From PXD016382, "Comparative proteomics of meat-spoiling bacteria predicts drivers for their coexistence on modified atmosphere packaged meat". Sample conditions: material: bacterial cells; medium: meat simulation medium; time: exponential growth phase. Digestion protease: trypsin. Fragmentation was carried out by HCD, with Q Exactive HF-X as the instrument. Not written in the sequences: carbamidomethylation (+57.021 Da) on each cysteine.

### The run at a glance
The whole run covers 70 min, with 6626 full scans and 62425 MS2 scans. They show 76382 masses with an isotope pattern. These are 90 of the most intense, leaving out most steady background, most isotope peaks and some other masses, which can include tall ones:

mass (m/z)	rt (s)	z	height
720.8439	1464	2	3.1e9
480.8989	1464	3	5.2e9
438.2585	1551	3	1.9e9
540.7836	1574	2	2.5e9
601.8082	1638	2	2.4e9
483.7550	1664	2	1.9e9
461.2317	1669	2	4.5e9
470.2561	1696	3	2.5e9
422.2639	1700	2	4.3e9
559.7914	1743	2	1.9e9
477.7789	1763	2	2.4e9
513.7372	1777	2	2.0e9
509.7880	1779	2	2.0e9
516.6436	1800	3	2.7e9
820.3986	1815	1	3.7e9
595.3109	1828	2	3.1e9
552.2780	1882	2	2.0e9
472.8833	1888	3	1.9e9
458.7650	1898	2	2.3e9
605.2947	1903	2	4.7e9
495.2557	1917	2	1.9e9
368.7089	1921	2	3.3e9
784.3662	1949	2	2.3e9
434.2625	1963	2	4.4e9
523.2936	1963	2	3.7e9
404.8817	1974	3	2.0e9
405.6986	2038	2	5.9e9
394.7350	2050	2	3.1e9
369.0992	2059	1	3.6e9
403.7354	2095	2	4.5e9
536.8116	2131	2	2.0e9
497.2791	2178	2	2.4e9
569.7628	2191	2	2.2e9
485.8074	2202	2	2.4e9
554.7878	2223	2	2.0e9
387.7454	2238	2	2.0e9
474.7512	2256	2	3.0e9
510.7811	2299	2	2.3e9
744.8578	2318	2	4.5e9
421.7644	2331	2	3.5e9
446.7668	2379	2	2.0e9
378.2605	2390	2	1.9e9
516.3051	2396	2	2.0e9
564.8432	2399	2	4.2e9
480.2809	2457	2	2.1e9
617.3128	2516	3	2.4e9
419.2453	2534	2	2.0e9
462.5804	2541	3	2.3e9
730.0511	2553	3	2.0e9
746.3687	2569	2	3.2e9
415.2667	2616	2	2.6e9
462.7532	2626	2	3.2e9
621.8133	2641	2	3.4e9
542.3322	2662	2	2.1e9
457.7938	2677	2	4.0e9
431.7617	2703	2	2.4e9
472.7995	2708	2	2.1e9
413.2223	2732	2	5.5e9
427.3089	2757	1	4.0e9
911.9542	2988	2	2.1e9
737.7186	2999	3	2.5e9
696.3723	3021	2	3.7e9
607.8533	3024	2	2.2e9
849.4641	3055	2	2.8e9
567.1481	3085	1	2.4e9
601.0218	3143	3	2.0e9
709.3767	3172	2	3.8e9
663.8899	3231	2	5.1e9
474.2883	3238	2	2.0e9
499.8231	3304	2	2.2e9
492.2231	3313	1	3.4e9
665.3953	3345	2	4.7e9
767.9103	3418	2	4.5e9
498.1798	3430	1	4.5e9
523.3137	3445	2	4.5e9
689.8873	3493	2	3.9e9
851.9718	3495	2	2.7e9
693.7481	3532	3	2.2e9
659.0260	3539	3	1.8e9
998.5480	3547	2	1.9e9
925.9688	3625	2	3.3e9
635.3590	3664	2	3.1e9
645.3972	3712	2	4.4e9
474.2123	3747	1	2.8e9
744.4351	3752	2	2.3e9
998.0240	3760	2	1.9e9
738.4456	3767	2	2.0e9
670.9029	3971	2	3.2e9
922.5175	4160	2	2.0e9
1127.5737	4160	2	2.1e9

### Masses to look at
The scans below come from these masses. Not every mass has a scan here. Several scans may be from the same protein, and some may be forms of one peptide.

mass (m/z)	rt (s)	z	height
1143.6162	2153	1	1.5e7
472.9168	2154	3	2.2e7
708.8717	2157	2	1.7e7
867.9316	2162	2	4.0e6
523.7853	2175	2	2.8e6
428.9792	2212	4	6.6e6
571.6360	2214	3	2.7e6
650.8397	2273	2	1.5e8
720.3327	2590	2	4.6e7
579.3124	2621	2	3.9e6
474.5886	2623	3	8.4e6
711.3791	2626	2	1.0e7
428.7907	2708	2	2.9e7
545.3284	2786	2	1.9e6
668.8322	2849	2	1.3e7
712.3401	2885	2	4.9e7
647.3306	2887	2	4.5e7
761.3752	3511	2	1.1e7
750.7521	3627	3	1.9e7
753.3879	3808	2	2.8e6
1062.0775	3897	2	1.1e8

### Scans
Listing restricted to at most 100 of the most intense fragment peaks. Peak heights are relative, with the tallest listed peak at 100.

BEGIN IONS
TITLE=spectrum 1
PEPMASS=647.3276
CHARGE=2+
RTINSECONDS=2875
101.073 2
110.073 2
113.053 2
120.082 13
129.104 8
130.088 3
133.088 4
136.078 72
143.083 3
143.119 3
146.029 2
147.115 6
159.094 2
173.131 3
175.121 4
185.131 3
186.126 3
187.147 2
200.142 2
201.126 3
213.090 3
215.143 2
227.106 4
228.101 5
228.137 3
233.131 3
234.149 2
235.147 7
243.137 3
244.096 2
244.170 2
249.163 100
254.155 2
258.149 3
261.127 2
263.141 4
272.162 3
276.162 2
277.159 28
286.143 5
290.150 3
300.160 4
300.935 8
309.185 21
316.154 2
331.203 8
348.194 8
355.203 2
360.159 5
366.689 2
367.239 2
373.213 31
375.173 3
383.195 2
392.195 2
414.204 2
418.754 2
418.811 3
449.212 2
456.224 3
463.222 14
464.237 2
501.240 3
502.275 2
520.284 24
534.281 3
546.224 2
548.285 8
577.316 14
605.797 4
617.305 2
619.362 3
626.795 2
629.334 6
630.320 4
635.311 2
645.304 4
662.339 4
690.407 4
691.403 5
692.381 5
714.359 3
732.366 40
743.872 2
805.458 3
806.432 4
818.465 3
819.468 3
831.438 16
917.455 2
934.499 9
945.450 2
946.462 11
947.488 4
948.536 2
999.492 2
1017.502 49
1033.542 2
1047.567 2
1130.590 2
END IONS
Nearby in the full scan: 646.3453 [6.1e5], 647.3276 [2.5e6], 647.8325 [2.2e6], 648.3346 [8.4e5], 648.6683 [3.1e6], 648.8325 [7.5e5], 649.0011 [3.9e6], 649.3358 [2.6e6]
ID: YIADVPDFPEK
Reliability: 90%
Source protein: Adenine phosphoribosyltransferase (apt, A0AAW9JNY2)
Marked peaks:
- immonium F, 120.082
- y1-H2O, 129.104
- y1-NH3, 130.088
- immonium Y, 136.078
- y1, 147.115
- internal IA, 185.131
- internal PD, 213.090
- internal PE, 227.106
- a2, 249.163
- y2-H2O, 258.149
- y2, 276.162
- b2, 277.159
- internal ADV, 286.143
- internal IAD, 300.160
- b3, 348.194
- y3-H2O, 355.203
- internal PDF, 360.159
- y6^2, 366.689
- y3, 373.213
- internal ADVP, 383.195
- b4, 463.222
- y4-H2O, 502.275
- y4, 520.284
- y5-H2O, 617.305
- y5, 635.311
- y6-H2O, 714.359
- y6, 732.366
- y7, 831.438
- y8, 946.462
- y9-H2O, 999.492
- y9, 1017.502
- y10, 1130.590

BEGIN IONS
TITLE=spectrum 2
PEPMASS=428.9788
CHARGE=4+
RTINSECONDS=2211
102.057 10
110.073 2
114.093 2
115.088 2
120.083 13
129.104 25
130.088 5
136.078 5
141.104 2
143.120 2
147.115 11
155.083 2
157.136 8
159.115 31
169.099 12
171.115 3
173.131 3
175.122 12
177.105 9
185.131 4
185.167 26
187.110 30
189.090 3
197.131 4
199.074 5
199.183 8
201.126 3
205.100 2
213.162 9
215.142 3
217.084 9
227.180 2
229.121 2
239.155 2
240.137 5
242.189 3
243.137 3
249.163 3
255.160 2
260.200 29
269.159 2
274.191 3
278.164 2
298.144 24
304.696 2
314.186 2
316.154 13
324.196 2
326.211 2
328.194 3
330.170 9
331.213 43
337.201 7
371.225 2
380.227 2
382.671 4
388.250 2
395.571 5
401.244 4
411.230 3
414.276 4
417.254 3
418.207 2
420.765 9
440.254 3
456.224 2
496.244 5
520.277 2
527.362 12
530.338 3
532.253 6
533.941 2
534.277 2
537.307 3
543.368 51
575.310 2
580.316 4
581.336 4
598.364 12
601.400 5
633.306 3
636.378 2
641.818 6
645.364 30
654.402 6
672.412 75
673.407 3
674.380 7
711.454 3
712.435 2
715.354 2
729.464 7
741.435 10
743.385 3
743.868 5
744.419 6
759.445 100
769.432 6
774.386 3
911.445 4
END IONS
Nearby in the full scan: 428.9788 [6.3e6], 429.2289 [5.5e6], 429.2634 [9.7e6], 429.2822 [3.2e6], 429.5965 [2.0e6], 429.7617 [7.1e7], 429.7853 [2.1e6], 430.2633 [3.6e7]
ID: LLGFNEKHEINNER
Reliability: 90%
Source protein: Global transcriptional regulator CodY (codY, A0AAW9K762)
Marked peaks:
- immonium E, 102.057
- immonium H, 110.073
- immonium F, 120.083
- y1, 175.122
- a2, 199.183
- b2, 227.180
- y3, 418.207
- y7^2, 456.224
- y12^3, 496.244
- y8^2, 520.277
- y4, 532.253
- y13^3, 533.941
- y13^3 iso1, 534.277
- y10-NH3^2, 633.306
- y10^2, 641.818
- y11^2, 715.354
- y12^2, 743.868
- y6, 774.386
- y7, 911.445

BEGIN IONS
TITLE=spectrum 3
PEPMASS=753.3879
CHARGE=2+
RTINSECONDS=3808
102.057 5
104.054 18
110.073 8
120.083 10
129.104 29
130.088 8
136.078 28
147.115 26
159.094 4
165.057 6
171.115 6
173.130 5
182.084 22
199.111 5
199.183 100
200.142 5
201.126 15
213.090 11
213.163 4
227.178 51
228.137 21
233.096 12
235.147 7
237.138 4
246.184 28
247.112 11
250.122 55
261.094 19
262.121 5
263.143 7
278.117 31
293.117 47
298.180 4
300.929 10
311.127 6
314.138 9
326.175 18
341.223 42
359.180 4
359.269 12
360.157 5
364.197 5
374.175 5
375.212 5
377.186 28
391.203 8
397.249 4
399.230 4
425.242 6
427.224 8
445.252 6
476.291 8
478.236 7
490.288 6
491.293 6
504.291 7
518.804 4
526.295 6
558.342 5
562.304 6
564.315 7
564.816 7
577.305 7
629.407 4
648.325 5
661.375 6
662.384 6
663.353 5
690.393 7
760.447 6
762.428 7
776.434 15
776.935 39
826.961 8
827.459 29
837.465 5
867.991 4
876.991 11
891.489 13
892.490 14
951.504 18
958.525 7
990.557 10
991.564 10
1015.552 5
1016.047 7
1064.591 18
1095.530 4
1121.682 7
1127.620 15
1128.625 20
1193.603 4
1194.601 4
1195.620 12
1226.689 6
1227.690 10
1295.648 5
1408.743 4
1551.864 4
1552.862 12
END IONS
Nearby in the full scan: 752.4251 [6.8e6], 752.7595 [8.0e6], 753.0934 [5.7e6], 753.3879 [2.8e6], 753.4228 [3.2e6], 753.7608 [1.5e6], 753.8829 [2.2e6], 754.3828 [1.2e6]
ID: IKGYDIFNLMEY
Reliability: 90%
Source protein: Adenine phosphoribosyltransferase (apt, A0AAW9JNY2)
Marked peaks:
- immonium E, 102.057
- immonium M, 104.054
- immonium F, 120.083
- immonium Y, 136.078
- y1, 182.084
- y2-H2O, 293.117
- y2, 311.127
- b4-NH3, 445.252
- b5, 577.305
- b6, 690.393
- b7, 837.465
- b8, 951.504
- b9, 1064.591
- b10, 1195.620

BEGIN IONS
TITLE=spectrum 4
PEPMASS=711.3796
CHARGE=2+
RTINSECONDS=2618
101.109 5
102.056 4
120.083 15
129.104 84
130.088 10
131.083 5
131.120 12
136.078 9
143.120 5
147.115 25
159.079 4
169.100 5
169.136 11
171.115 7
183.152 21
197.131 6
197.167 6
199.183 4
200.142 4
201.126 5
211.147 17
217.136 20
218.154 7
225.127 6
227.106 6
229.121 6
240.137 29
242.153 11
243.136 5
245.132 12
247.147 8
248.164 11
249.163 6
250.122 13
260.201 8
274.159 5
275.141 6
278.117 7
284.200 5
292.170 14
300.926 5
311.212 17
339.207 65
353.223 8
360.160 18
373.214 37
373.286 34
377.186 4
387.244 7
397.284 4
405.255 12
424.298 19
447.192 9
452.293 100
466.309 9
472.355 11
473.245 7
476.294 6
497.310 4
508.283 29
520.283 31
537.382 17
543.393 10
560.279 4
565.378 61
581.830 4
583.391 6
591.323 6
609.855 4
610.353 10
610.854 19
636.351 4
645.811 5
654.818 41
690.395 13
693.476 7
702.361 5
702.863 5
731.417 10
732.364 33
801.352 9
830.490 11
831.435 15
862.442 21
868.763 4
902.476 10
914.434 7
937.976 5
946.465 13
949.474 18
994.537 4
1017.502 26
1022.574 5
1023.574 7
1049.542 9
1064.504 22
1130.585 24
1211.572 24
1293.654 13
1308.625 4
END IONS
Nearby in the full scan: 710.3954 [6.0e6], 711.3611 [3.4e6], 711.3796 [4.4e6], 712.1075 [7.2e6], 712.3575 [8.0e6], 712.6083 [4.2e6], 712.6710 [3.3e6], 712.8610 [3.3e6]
Relative to scan 1, this peptide measures about 128.10 Da heavier. Shared peaks include scan 1's y1, y3, y4, y6, y7, y8, y9 and y10. Shifted by that mass: that scan's b2 to 405.255 (b3 here), b3 to 476.294 (b4 here), b4 to 591.323 (b5 here).
ID: KYIADVPDFPEK
Reliability: 99%
Source protein: Adenine phosphoribosyltransferase (apt, A0AAW9JNY2)
Marked peaks:
- a1, 101.109
- immonium E, 102.056
- immonium F, 120.083
- y1-H2O, 129.104
- y1-NH3, 130.088
- immonium Y, 136.078
- y1, 147.115
- b2-H2O, 274.159
- b2-NH3, 275.141
- b2, 292.170
- internal PDF, 360.160
- y3, 373.214
- b3-H2O, 387.244
- b3, 405.255
- b4, 476.294
- y4, 520.283
- b5, 591.323
- b6, 690.395
- precursor-NH3^2, 702.863
- y6, 732.364
- y7, 831.435
- b8, 902.476
- y8, 946.465
- y9, 1017.502
- b9, 1049.542
- y10, 1130.585
- y11, 1293.654
Probable co-eluting peptide: LPFDSPEQPYTK (2+, m/z 711.36): b2 211.147, y2 248.164, b4 473.245, y4 508.283, b5 560.279, y7 862.442, b8 914.434, y8 949.474, y9 1064.504, y10 1211.572, y11 1308.625

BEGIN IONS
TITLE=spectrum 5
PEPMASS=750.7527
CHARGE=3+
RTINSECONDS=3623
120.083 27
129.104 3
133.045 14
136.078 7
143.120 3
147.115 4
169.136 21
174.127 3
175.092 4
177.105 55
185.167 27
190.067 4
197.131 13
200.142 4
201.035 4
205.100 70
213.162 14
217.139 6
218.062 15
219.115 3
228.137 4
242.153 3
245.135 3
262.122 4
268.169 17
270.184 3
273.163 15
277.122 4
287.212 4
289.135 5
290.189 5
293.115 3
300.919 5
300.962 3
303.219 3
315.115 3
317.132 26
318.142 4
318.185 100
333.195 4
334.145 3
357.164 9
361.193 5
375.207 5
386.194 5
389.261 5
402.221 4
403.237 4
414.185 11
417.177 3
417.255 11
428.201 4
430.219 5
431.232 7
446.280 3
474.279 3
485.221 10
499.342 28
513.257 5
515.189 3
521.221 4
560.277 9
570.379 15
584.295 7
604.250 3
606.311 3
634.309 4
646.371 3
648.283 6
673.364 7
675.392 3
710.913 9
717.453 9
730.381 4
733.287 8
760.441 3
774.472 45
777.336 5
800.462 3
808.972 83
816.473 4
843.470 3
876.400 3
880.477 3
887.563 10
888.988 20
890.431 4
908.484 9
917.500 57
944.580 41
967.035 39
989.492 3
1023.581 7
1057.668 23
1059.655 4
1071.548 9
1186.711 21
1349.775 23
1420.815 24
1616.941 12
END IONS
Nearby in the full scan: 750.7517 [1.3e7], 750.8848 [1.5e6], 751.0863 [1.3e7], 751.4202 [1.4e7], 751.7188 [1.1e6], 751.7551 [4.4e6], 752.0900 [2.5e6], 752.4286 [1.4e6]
ID: GFIVGCPVAYELGIGFAPVRK
Reliability: 99%
Source protein: Adenine phosphoribosyltransferase (apt, A0AAW9JNY2)
Marked peaks:
- immonium F, 120.083
- y1-H2O, 129.104
- immonium C(cam), 133.045
- immonium Y, 136.078
- y1, 147.115
- internal PV-CO, 169.136
- a2, 177.105
- internal IV-CO, 185.167
- internal GC-CO, 190.067
- internal PV, 197.131
- b2, 205.100
- internal IV, 213.162
- internal GC, 218.062
- internal FA, 219.115
- internal GIG, 228.137
- internal PVA, 268.169
- internal IVG, 270.184
- a3, 290.189
- internal YE, 293.115
- y2, 303.219
- internal GCP, 315.115
- internal VGC, 317.132
- b3, 318.185
- internal CPV, 357.164
- internal GIGF, 375.207
- a4, 389.261
- internal VGCP, 414.185
- b4, 417.255
- internal CPVA, 428.201
- internal IVGC, 430.219
- internal PVAY, 431.232
- a5, 446.280
- b5, 474.279
- y4, 499.342
- internal PVAYE, 560.277
- y5, 570.379
- a6, 606.311
- b6, 634.309
- internal PVAYEL, 673.364
- y12^2, 675.392
- y13^2, 710.913
- y6, 717.453
- y14^2, 760.441
- y7, 774.472
- y15-NH3^2, 800.462
- y15^2, 808.972
- y16-NH3^2, 880.477
- y8, 887.563
- y16^2, 888.988
- y17^2, 917.500
- y9, 944.580
- y18^2, 967.035
- y19^2, 1023.581
- y10, 1057.668
- y11, 1186.711
- y12, 1349.775
- y13, 1420.815
- y15, 1616.941

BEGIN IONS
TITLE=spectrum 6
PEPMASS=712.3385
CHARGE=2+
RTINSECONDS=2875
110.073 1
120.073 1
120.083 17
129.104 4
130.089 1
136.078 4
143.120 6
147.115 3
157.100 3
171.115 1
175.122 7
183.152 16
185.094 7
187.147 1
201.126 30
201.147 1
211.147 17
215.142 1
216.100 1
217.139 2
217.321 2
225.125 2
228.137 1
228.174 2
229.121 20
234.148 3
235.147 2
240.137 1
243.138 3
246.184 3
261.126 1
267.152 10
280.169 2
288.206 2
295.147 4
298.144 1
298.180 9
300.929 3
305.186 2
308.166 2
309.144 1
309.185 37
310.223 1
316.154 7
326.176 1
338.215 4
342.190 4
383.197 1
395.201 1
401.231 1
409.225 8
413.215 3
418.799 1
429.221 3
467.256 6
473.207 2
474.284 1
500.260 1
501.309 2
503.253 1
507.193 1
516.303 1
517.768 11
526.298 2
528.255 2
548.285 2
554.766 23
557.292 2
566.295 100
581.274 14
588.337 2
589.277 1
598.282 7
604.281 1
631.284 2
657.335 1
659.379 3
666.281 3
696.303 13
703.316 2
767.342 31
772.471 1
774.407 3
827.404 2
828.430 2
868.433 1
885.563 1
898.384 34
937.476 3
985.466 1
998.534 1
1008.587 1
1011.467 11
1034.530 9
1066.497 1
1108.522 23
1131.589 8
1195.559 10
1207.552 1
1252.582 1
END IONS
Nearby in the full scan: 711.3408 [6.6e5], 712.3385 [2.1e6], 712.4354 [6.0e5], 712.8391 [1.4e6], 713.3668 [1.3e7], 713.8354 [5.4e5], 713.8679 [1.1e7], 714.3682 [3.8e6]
ID: DISPLMADGDAYR
Reliability: 99%
Source protein: Adenine phosphoribosyltransferase (apt, A0AAW9JNY2)
Marked peaks:
- immonium Y, 136.078
- y1, 175.122
- a2, 201.126
- b2, 229.121
- internal ISP-H2O, 280.169
- b3-H2O, 298.144
- internal ISP, 298.180
- b3, 316.154
- internal PLM, 342.190
- b4-H2O, 395.201
- y3, 409.225
- internal SPLM, 429.221
- b5, 526.298
- internal PLMAD, 528.255
- y10^2, 554.766
- y5, 581.274
- y11-H2O^2, 589.277
- y11^2, 598.282
- b6, 657.335
- y6, 696.303
- y7, 767.342
- y8, 898.384
- y9, 1011.467
- y10, 1108.522
- y11, 1195.559

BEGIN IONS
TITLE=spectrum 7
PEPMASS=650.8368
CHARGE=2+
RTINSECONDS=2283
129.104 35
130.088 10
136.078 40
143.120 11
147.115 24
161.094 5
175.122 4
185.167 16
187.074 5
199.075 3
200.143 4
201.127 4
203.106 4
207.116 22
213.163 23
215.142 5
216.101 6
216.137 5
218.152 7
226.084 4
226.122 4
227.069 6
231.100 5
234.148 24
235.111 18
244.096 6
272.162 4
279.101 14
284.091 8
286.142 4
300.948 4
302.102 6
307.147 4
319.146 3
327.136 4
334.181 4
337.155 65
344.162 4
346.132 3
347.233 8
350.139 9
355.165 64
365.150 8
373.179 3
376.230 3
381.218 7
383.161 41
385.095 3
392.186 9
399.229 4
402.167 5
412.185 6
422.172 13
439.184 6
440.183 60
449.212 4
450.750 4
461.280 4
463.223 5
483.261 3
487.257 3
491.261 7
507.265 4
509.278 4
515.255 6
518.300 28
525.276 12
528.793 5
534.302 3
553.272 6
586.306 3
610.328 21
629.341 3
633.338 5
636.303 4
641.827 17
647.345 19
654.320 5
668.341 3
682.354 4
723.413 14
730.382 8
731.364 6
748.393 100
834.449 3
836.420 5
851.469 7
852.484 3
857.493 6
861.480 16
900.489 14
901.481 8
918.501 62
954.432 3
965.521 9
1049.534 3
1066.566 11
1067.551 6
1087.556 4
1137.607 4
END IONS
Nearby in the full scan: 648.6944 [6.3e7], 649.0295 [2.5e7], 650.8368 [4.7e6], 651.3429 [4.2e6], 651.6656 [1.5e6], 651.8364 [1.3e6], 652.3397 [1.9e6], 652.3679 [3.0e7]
ID: YATNQITQYAK
Reliability: 99%
Source protein: Adenine phosphoribosyltransferase (apt, A0AAW9JNY2)
Marked peaks:
- y1-H2O, 129.104
- y1-NH3, 130.088
- immonium Y, 136.078
- y1, 147.115
- y2-H2O, 200.143
- y2-NH3, 201.127
- a2, 207.116
- y2, 218.152
- b2, 235.111
- internal TNQ, 344.162
- y3, 381.218
- y8^2, 483.261
- y4, 509.278
- y9-NH3^2, 525.276
- y5, 610.328
- precursor-H2O^2, 641.827
- y6, 723.413
- y7-NH3, 834.449
- y7, 851.469
- y8, 965.521
- y9-NH3, 1049.534
- y9, 1066.566
- y10, 1137.607

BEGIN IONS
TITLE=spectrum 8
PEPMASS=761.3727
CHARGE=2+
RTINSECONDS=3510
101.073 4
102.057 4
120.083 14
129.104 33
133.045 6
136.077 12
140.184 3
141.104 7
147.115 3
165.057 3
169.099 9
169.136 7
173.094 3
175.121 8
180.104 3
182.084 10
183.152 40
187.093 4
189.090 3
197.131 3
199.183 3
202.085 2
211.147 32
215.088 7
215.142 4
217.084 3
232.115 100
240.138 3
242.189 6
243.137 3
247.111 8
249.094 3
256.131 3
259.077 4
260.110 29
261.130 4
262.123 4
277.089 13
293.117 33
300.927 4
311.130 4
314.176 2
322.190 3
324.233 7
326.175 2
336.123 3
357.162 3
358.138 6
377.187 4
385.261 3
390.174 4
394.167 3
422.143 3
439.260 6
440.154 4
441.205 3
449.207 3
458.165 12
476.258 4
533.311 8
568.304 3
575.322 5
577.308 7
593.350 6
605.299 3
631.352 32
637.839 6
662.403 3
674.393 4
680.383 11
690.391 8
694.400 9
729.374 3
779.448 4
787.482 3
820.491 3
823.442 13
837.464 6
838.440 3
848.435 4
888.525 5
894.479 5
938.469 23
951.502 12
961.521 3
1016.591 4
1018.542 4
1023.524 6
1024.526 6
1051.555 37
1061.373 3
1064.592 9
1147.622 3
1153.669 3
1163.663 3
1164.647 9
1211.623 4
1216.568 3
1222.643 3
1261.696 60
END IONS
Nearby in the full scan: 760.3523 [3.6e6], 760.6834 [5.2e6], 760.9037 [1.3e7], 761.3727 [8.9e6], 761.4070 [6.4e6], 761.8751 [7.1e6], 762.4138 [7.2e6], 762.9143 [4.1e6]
Relative to scan 3, this peptide measures about 15.97 Da heavier. Shared peaks include that scan's b5, b6, b7, b8, b9, y1 and y2.
ID: IKGYDIFNLM(ox)EY
Reliability: 90%
Source protein: Adenine phosphoribosyltransferase (apt, A0AAW9JNY2)
Marked peaks:
- immonium E, 102.057
- immonium F, 120.083
- immonium Y, 136.077
- y1, 182.084
- b2, 242.189
- y2-H2O, 293.117
- y2, 311.130
- y3-CH4SO, 394.167
- y3-H2O, 440.154
- y3, 458.165
- b8^2, 476.258
- b5, 577.308
- b6, 690.391
- precursor-CH4SO^2, 729.374
- b7, 837.464
- b8, 951.502
- b9, 1064.592
- b10-CH4SO, 1147.622
- b10, 1211.623
- y10-CH4SO, 1216.568

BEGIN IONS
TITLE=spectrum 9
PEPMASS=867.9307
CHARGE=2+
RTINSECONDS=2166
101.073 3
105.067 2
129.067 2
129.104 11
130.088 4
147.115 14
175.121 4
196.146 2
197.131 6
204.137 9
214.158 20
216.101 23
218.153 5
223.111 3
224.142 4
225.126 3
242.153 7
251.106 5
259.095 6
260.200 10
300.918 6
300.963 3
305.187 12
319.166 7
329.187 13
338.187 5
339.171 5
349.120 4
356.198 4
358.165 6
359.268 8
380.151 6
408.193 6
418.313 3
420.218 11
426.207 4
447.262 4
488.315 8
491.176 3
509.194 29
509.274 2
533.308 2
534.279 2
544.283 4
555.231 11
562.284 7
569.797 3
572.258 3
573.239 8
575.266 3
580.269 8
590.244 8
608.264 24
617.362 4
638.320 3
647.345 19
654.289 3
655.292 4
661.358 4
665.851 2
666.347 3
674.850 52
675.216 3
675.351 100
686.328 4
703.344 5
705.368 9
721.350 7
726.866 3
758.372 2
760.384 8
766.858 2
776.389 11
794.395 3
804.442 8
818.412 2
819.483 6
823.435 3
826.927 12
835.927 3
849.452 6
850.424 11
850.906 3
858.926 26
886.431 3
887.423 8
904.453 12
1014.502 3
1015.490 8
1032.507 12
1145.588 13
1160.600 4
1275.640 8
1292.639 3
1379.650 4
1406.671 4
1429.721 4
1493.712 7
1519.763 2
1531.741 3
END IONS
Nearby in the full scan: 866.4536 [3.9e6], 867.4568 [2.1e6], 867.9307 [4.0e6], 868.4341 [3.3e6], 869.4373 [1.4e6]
ID: QINSM(ox)LQQEGGIDSAK
Reliability: 99%
Source protein: Global transcriptional regulator CodY (codY, A0AAW9K762)
Marked peaks:
- a1, 101.073
- y1-H2O, 129.104
- y1-NH3, 130.088
- y1, 147.115
- a2, 214.158
- y2, 218.153
- b2-H2O, 224.142
- b2-NH3, 225.126
- b2, 242.153
- y3, 305.187
- b3-H2O, 338.187
- b3-NH3, 339.171
- internal NSM(ox), 349.120
- b3, 356.198
- y4, 420.218
- b4-NH3, 426.207
- b5-H2O, 572.258
- b5-NH3, 573.239
- y7, 647.345
- b6-NH3, 686.328
- y8-H2O, 758.372
- y8, 776.389
- precursor-CH4SO^2, 835.927
- precursor-H2O^2, 858.926
- y9-H2O, 886.431
- y9-NH3, 887.423
- y9, 904.453
- y10-H2O, 1014.502
- y10-NH3, 1015.490
- y10, 1032.507
- y11, 1145.588
- y12, 1292.639
- y14-CH4SO, 1429.721
- y14, 1493.712

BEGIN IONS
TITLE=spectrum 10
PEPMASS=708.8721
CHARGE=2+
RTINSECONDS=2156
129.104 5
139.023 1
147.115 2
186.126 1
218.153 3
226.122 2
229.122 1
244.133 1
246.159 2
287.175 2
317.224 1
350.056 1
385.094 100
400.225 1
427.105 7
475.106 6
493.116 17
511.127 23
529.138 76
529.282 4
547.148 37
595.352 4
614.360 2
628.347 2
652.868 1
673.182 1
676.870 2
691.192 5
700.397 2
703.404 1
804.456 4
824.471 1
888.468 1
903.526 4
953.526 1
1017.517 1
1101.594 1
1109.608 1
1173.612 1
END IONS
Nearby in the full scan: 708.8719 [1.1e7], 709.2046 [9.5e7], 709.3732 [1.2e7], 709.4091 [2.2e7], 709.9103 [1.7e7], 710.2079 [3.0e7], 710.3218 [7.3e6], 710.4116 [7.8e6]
ID: DKGVEM(ox)IVGPEAR
Reliability: 90%
Source protein: Adenine phosphoribosyltransferase (apt, A0AAW9JNY2)
Marked peaks:
- b2-H2O, 226.122
- b2, 244.133
- y2, 246.159
- b4, 400.225
- y5, 529.282
- y6, 628.347
- precursor-CH4SO^2, 676.870
- y8-CH4SO, 824.471
- y8, 888.468
- y9, 1017.517
- y11-CH4SO, 1109.608
- y11, 1173.612
Probable co-eluting peptide: LDTGKVTGTVEVAK (2+, m/z 709.41): y1 147.115, y2 218.153, b2 229.122, y3 317.224, b6 614.360, y7 703.404, y8 804.456, y9 903.526, b11 1101.594

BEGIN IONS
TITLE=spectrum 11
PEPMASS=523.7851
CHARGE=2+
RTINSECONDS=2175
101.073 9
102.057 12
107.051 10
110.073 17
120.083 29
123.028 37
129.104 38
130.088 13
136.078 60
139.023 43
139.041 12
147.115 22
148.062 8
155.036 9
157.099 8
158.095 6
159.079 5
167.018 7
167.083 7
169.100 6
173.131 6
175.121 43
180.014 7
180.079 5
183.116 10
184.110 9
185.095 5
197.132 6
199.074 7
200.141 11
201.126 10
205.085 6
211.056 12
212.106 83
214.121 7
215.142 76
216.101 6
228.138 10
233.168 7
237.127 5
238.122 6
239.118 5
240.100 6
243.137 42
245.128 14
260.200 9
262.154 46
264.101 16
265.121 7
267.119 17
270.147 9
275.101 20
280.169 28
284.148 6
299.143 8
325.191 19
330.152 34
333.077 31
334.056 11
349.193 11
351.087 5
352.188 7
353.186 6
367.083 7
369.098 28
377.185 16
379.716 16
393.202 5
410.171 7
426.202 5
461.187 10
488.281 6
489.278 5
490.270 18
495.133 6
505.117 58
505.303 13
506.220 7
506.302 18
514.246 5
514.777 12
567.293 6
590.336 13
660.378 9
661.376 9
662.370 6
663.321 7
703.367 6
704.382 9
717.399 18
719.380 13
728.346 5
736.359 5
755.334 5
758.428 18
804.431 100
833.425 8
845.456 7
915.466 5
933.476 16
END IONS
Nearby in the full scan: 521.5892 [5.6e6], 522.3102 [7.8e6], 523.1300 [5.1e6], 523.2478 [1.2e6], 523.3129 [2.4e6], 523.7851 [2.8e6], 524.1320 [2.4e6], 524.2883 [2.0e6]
ID: LESGGIIDSR
Reliability: 99%
Source protein: Global transcriptional regulator CodY (codY, A0AAW9K762)
Marked peaks:
- immonium E, 102.057
- y1-NH3, 158.095
- y1, 175.121
- a2, 215.142
- internal GGI, 228.138
- b2, 243.137
- y2-NH3, 245.128
- y2, 262.154
- y3, 377.185
- b5-H2O, 426.202
- y4, 490.270
- precursor-H2O^2, 514.777
- y6, 660.378
- y7, 717.399
- y8, 804.431
- y9-H2O, 915.466
- y9, 933.476

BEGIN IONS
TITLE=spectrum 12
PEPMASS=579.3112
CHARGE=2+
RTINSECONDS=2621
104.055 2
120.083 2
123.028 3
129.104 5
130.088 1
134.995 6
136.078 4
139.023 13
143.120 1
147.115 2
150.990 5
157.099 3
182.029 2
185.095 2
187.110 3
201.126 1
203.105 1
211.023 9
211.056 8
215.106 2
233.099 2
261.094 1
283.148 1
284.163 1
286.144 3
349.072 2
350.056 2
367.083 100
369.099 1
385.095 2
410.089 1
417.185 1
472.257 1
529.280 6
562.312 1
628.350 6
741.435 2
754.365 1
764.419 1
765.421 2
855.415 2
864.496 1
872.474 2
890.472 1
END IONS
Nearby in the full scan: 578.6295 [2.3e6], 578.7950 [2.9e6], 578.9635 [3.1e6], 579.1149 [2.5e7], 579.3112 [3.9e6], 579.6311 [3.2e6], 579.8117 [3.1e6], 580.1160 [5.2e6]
ID: GVEMIVGPEAR
Reliability: 90%
Source protein: Adenine phosphoribosyltransferase (apt, A0AAW9JNY2)
Marked peaks:
- immonium M, 104.055
- a2, 129.104
- b2, 157.099
- b3, 286.144
- b4, 417.185
- y4, 472.257
- y5, 529.280
- y6, 628.350
- y7, 741.435
- y8, 872.474

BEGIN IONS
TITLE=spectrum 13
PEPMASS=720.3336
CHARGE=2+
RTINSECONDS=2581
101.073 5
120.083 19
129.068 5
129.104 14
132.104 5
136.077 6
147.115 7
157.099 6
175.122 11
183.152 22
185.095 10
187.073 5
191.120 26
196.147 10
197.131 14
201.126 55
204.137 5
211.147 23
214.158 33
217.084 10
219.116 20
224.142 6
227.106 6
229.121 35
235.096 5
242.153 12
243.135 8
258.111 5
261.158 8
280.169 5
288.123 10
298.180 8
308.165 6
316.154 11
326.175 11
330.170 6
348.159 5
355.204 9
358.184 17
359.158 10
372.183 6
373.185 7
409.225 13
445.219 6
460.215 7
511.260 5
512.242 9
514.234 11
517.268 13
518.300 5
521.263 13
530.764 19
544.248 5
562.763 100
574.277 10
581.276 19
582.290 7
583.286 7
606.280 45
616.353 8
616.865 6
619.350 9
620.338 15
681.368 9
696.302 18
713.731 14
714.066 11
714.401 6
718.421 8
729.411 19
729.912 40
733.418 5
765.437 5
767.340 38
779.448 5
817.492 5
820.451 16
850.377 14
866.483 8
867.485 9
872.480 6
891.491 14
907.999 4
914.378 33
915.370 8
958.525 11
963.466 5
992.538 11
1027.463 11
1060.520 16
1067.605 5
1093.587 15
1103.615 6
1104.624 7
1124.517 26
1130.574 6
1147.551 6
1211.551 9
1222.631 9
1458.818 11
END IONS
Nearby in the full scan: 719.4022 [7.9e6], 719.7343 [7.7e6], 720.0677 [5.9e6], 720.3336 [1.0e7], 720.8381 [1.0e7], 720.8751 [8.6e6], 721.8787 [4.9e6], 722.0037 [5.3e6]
Against scan 6, the neutral mass is about 15.99 Da heavier. Recurring here: that scan's b2, b3, y1, y3, y5, y6 and y7. Moved by the same mass, divided by the ion's charge: scan 6's y8 to 914.378, y9 to 1027.463, y10 to 1124.517, y10^2 to 562.763, y11 to 1211.551.
ID: DISPLM(ox)ADGDAYR
Reliability: 90%
Source protein: Adenine phosphoribosyltransferase (apt, A0AAW9JNY2)
Marked peaks:
- immonium Y, 136.077
- y1, 175.122
- a2, 201.126
- b2, 229.121
- internal ISP-H2O, 280.169
- internal ISP, 298.180
- b3, 316.154
- internal PLM(ox), 358.184
- y3, 409.225
- internal SPLM(ox), 445.219
- y9^2, 514.234
- y10-CH4SO^2, 530.764
- internal PLM(ox)AD, 544.248
- y10^2, 562.763
- y11-CH4SO^2, 574.277
- y5, 581.276
- y11^2, 606.280
- y6, 696.302
- y7, 767.340
- y8-CH4SO, 850.377
- y8, 914.378
- y9-CH4SO, 963.466
- y9, 1027.463
- y10-CH4SO, 1060.520
- y10, 1124.517
- y11-CH4SO, 1147.551
- y11, 1211.551
Probable co-eluting peptide: AFETTASLVGSTEK (2+, m/z 720.88): y1 147.115, b2 219.116, b3 348.159, y5 521.263, y7 733.418, y8 820.451, y9 891.491, y10 992.538, y11 1093.587, y12 1222.631

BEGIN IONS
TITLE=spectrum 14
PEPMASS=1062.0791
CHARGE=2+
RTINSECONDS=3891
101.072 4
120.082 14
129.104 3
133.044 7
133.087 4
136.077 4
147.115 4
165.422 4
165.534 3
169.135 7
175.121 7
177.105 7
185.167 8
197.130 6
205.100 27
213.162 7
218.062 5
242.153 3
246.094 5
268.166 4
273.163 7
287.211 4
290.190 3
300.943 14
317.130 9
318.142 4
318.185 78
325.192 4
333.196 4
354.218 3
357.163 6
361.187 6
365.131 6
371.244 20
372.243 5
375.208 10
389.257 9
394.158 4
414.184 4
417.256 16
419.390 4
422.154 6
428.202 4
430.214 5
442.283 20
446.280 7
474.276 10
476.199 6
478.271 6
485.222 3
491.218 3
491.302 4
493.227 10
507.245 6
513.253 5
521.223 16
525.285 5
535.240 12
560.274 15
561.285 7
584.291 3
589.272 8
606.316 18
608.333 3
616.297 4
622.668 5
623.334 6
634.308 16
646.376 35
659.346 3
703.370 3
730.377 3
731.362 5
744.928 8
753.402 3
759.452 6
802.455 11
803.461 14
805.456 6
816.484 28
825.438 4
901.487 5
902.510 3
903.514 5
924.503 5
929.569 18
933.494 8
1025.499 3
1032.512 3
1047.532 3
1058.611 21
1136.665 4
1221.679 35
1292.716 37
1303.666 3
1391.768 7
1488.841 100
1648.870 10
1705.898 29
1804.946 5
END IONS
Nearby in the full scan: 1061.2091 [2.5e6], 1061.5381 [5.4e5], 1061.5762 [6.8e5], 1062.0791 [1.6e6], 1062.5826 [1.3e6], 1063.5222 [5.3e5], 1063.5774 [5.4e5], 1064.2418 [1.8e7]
ID: GFIVGCPVAYELGIGFAPVR picked at isotope +1
Reliability: 99%
Source protein: Adenine phosphoribosyltransferase (apt, A0AAW9JNY2)
Marked peaks:
- immonium F, 120.082
- immonium C(cam), 133.044
- immonium Y, 136.077
- internal PV-CO, 169.135
- y1, 175.121
- a2, 177.105
- internal IV-CO, 185.167
- internal PV, 197.130
- b2, 205.100
- internal IV, 213.162
- internal GC, 218.062
- a3, 290.190
- internal VGC, 317.130
- b3, 318.185
- y3-NH3, 354.218
- internal CPV, 357.163
- y3, 371.244
- internal GIGF, 375.208
- a4, 389.257
- internal VGCP, 414.184
- b4, 417.256
- internal CPVA, 428.202
- internal IVGC, 430.214
- y4, 442.283
- a5, 446.280
- b5, 474.276
- a6, 606.316
- b6-H2O, 616.297
- b6, 634.308
- y6, 646.376
- a7, 703.370
- b7, 731.362
- y14^2, 744.928
- y8, 816.484
- y9, 929.569
- y10, 1058.611
- y11, 1221.679
- y12, 1292.716
- y14, 1488.841
- y15, 1648.870
- y16, 1705.898
- y17, 1804.946

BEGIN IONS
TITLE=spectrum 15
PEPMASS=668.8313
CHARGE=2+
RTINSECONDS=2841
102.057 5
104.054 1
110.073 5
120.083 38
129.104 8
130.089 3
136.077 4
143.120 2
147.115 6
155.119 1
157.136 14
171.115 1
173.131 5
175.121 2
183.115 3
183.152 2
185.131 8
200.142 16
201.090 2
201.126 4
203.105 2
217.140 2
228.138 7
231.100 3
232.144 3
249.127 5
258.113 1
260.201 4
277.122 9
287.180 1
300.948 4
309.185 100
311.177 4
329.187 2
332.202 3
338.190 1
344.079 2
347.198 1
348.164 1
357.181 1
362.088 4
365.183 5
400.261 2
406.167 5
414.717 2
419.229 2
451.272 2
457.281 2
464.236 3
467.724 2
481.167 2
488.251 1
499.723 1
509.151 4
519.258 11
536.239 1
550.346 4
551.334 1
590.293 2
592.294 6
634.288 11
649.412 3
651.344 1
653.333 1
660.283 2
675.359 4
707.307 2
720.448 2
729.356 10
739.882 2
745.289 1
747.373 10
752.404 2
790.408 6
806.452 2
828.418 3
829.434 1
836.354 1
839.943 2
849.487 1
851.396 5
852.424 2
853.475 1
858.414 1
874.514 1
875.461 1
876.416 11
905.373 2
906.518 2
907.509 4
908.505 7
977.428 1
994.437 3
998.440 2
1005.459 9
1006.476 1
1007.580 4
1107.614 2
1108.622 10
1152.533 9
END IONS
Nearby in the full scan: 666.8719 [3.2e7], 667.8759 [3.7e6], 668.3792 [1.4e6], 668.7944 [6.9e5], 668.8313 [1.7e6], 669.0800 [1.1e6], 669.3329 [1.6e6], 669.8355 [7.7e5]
ID: AIFEELDGTEGR
Reliability: 99%
Source protein: Global transcriptional regulator CodY (codY, A0AAW9K762)
Marked peaks:
- immonium E, 102.057
- immonium F, 120.083
- a2, 157.136
- y1, 175.121
- b2, 185.131
- y2, 232.144
- b3, 332.202
- y7-H2O^2, 365.183
- internal FEE, 406.167
- y5, 519.258
- b5, 590.293
- y6, 634.288
- y7-H2O, 729.356
- y7, 747.373
- y8-H2O, 858.414
- y8, 876.416
- y9, 1005.459
- y10, 1152.533
Probable co-eluting peptide: HSLIVVAEGVM(ox)GGNEFAEK (3+, m/z 668.34): y1 147.115, b3 338.190, y3 347.198, b4 451.272, b5 550.346, b6 649.412, b7 720.448, y8 851.396, b9 906.518, y9 998.440

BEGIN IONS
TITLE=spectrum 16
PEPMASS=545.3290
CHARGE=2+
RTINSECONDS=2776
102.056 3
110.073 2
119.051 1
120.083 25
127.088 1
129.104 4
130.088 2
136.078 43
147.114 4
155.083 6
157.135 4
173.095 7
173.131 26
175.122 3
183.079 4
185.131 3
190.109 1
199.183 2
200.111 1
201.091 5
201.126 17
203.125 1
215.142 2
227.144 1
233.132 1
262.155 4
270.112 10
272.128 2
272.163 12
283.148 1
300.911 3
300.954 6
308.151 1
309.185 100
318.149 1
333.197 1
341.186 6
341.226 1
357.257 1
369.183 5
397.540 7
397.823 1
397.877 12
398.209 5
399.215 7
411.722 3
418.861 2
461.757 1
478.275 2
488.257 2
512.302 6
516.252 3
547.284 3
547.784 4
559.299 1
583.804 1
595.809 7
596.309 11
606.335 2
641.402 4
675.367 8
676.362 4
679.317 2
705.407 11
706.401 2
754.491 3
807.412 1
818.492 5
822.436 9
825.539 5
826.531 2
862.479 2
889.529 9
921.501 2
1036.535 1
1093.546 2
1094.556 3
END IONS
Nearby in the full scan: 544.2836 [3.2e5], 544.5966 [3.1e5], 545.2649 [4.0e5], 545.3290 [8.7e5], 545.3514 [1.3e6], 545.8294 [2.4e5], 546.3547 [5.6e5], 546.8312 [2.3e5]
ID: SLAIVQM(ox)AIK
Reliability: 99%
Source protein: Global transcriptional regulator CodY (codY, A0AAW9K762)
Marked peaks:
- y1-H2O, 129.104
- y1-NH3, 130.088
- y1, 147.114
- a2, 173.131
- b2, 201.126
- b3, 272.163
- y4, 478.275
- y5, 606.335
- y6-CH4SO, 641.402
- y6, 705.407
- y7-CH4SO, 754.491
- y7, 818.492
- y8, 889.529

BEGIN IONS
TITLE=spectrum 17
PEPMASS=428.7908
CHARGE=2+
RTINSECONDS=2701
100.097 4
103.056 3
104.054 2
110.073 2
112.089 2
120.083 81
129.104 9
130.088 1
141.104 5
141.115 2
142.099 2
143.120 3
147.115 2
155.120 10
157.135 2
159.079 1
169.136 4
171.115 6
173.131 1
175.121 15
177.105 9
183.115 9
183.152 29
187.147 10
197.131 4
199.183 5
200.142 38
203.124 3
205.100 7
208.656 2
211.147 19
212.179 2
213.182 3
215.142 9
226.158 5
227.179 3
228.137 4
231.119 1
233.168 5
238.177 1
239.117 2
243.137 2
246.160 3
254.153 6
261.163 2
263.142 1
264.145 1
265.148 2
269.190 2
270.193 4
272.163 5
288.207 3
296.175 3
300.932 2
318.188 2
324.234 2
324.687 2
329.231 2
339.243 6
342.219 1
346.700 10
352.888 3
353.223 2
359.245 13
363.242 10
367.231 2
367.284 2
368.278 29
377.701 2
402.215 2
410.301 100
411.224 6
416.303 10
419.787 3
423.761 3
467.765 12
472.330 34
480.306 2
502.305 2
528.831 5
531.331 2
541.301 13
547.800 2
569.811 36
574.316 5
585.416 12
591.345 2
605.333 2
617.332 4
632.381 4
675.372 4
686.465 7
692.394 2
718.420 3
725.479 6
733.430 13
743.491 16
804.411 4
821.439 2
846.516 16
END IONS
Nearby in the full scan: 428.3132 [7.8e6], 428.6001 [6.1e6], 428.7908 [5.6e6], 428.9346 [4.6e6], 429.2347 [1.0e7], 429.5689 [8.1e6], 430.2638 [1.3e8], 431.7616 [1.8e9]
ID: LGTIILAR
Reliability: 99%
Source protein: Global transcriptional regulator CodY (codY, A0AAW9K762)
Marked peaks:
- immonium R-NH3, 112.089
- a2, 143.120
- b2, 171.115
- y1, 175.121
- y2, 246.160
- b3-H2O, 254.153
- b3, 272.163
- y3-NH3, 342.219
- y3, 359.245
- y7-H2O^2, 363.242
- precursor-H2O^2, 419.787
- y4, 472.330
- y5, 585.416
- y6, 686.465
- y7-H2O, 725.479
- y7, 743.491

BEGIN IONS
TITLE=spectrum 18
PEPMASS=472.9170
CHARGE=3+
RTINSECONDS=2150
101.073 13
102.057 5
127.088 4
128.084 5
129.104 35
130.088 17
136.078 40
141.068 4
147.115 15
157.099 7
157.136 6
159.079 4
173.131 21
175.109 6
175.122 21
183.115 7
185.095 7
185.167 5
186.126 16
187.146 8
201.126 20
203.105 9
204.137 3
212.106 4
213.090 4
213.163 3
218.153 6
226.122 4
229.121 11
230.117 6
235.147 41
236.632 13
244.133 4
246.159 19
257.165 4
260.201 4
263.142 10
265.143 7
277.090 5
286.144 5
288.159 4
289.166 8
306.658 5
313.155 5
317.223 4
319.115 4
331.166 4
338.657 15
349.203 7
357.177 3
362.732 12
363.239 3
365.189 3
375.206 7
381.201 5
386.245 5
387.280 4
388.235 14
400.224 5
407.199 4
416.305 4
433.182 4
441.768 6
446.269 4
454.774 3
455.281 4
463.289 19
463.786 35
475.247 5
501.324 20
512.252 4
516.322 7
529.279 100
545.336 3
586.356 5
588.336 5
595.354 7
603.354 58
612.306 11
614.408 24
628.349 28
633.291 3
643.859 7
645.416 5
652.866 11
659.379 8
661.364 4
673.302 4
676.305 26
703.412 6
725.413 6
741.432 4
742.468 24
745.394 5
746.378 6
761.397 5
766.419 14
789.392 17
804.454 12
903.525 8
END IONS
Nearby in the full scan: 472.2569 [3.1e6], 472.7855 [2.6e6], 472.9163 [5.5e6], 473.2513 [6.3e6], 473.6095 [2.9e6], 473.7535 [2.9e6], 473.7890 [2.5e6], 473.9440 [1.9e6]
The same neutral mass as scan 10, at another charge and at about the same time. Shared peaks include that scan's b2, b4, y2, y5 and y6.
ID: DKGVEM(ox)IVGPEAR
Reliability: 99%
Source protein: Adenine phosphoribosyltransferase (apt, A0AAW9JNY2)
Marked peaks:
- immonium E, 102.057
- y1, 175.122
- b2-H2O, 226.122
- y4^2, 236.632
- b2, 244.133
- y2, 246.159
- y5^2, 265.143
- internal GVE, 286.144
- b6^2, 338.657
- y3, 375.206
- b4, 400.224
- internal GVEM(ox), 433.182
- y5-NH3, 512.252
- y5, 529.279
- b6-CH4SO, 612.306
- y6, 628.349
- b6, 676.305
- y7, 741.432
- a7, 761.397
- b7, 789.392

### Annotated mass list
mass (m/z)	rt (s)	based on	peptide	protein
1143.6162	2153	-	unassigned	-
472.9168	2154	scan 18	DKGVEM(ox)IVGPEAR	apt
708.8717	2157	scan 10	DKGVEM(ox)IVGPEAR	apt
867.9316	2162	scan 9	QINSM(ox)LQQEGGIDSAK	codY
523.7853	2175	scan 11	LESGGIIDSR	codY
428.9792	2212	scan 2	LLGFNEKHEINNER	codY
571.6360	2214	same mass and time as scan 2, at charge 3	LLGFNEKHEINNER	codY
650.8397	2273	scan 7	YATNQITQYAK	apt
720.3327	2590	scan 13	DISPLM(ox)ADGDAYR	apt
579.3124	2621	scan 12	GVEMIVGPEAR	apt
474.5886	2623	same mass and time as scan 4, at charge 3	KYIADVPDFPEK	apt
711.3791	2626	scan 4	KYIADVPDFPEK	apt
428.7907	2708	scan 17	LGTIILAR	codY
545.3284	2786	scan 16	SLAIVQM(ox)AIK	codY
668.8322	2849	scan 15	AIFEELDGTEGR	codY
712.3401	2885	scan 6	DISPLMADGDAYR	apt
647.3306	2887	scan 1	YIADVPDFPEK	apt
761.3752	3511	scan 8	IKGYDIFNLM(ox)EY	apt
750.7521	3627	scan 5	GFIVGCPVAYELGIGFAPVRK	apt
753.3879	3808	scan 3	IKGYDIFNLMEY	apt
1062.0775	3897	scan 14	GFIVGCPVAYELGIGFAPVR picked at isotope +1	apt

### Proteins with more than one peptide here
- Scans 1, 3, 4, 5, 6, 7, 8, 10, 12, 13, 14 and 18: 9 peptides of Adenine phosphoribosyltransferase (apt, A0AAW9JNY2). These scans cover residues 5-16, 22-79 and 159-170 of its 170 residues.
- Scans 2, 9, 11, 15, 16 and 17: 6 peptides of Global transcriptional regulator CodY (codY, A0AAW9K762). These scans cover residues 10-25, 58-71, 133-140, 178-187, 199-210 and 234-243 of its 269 residues.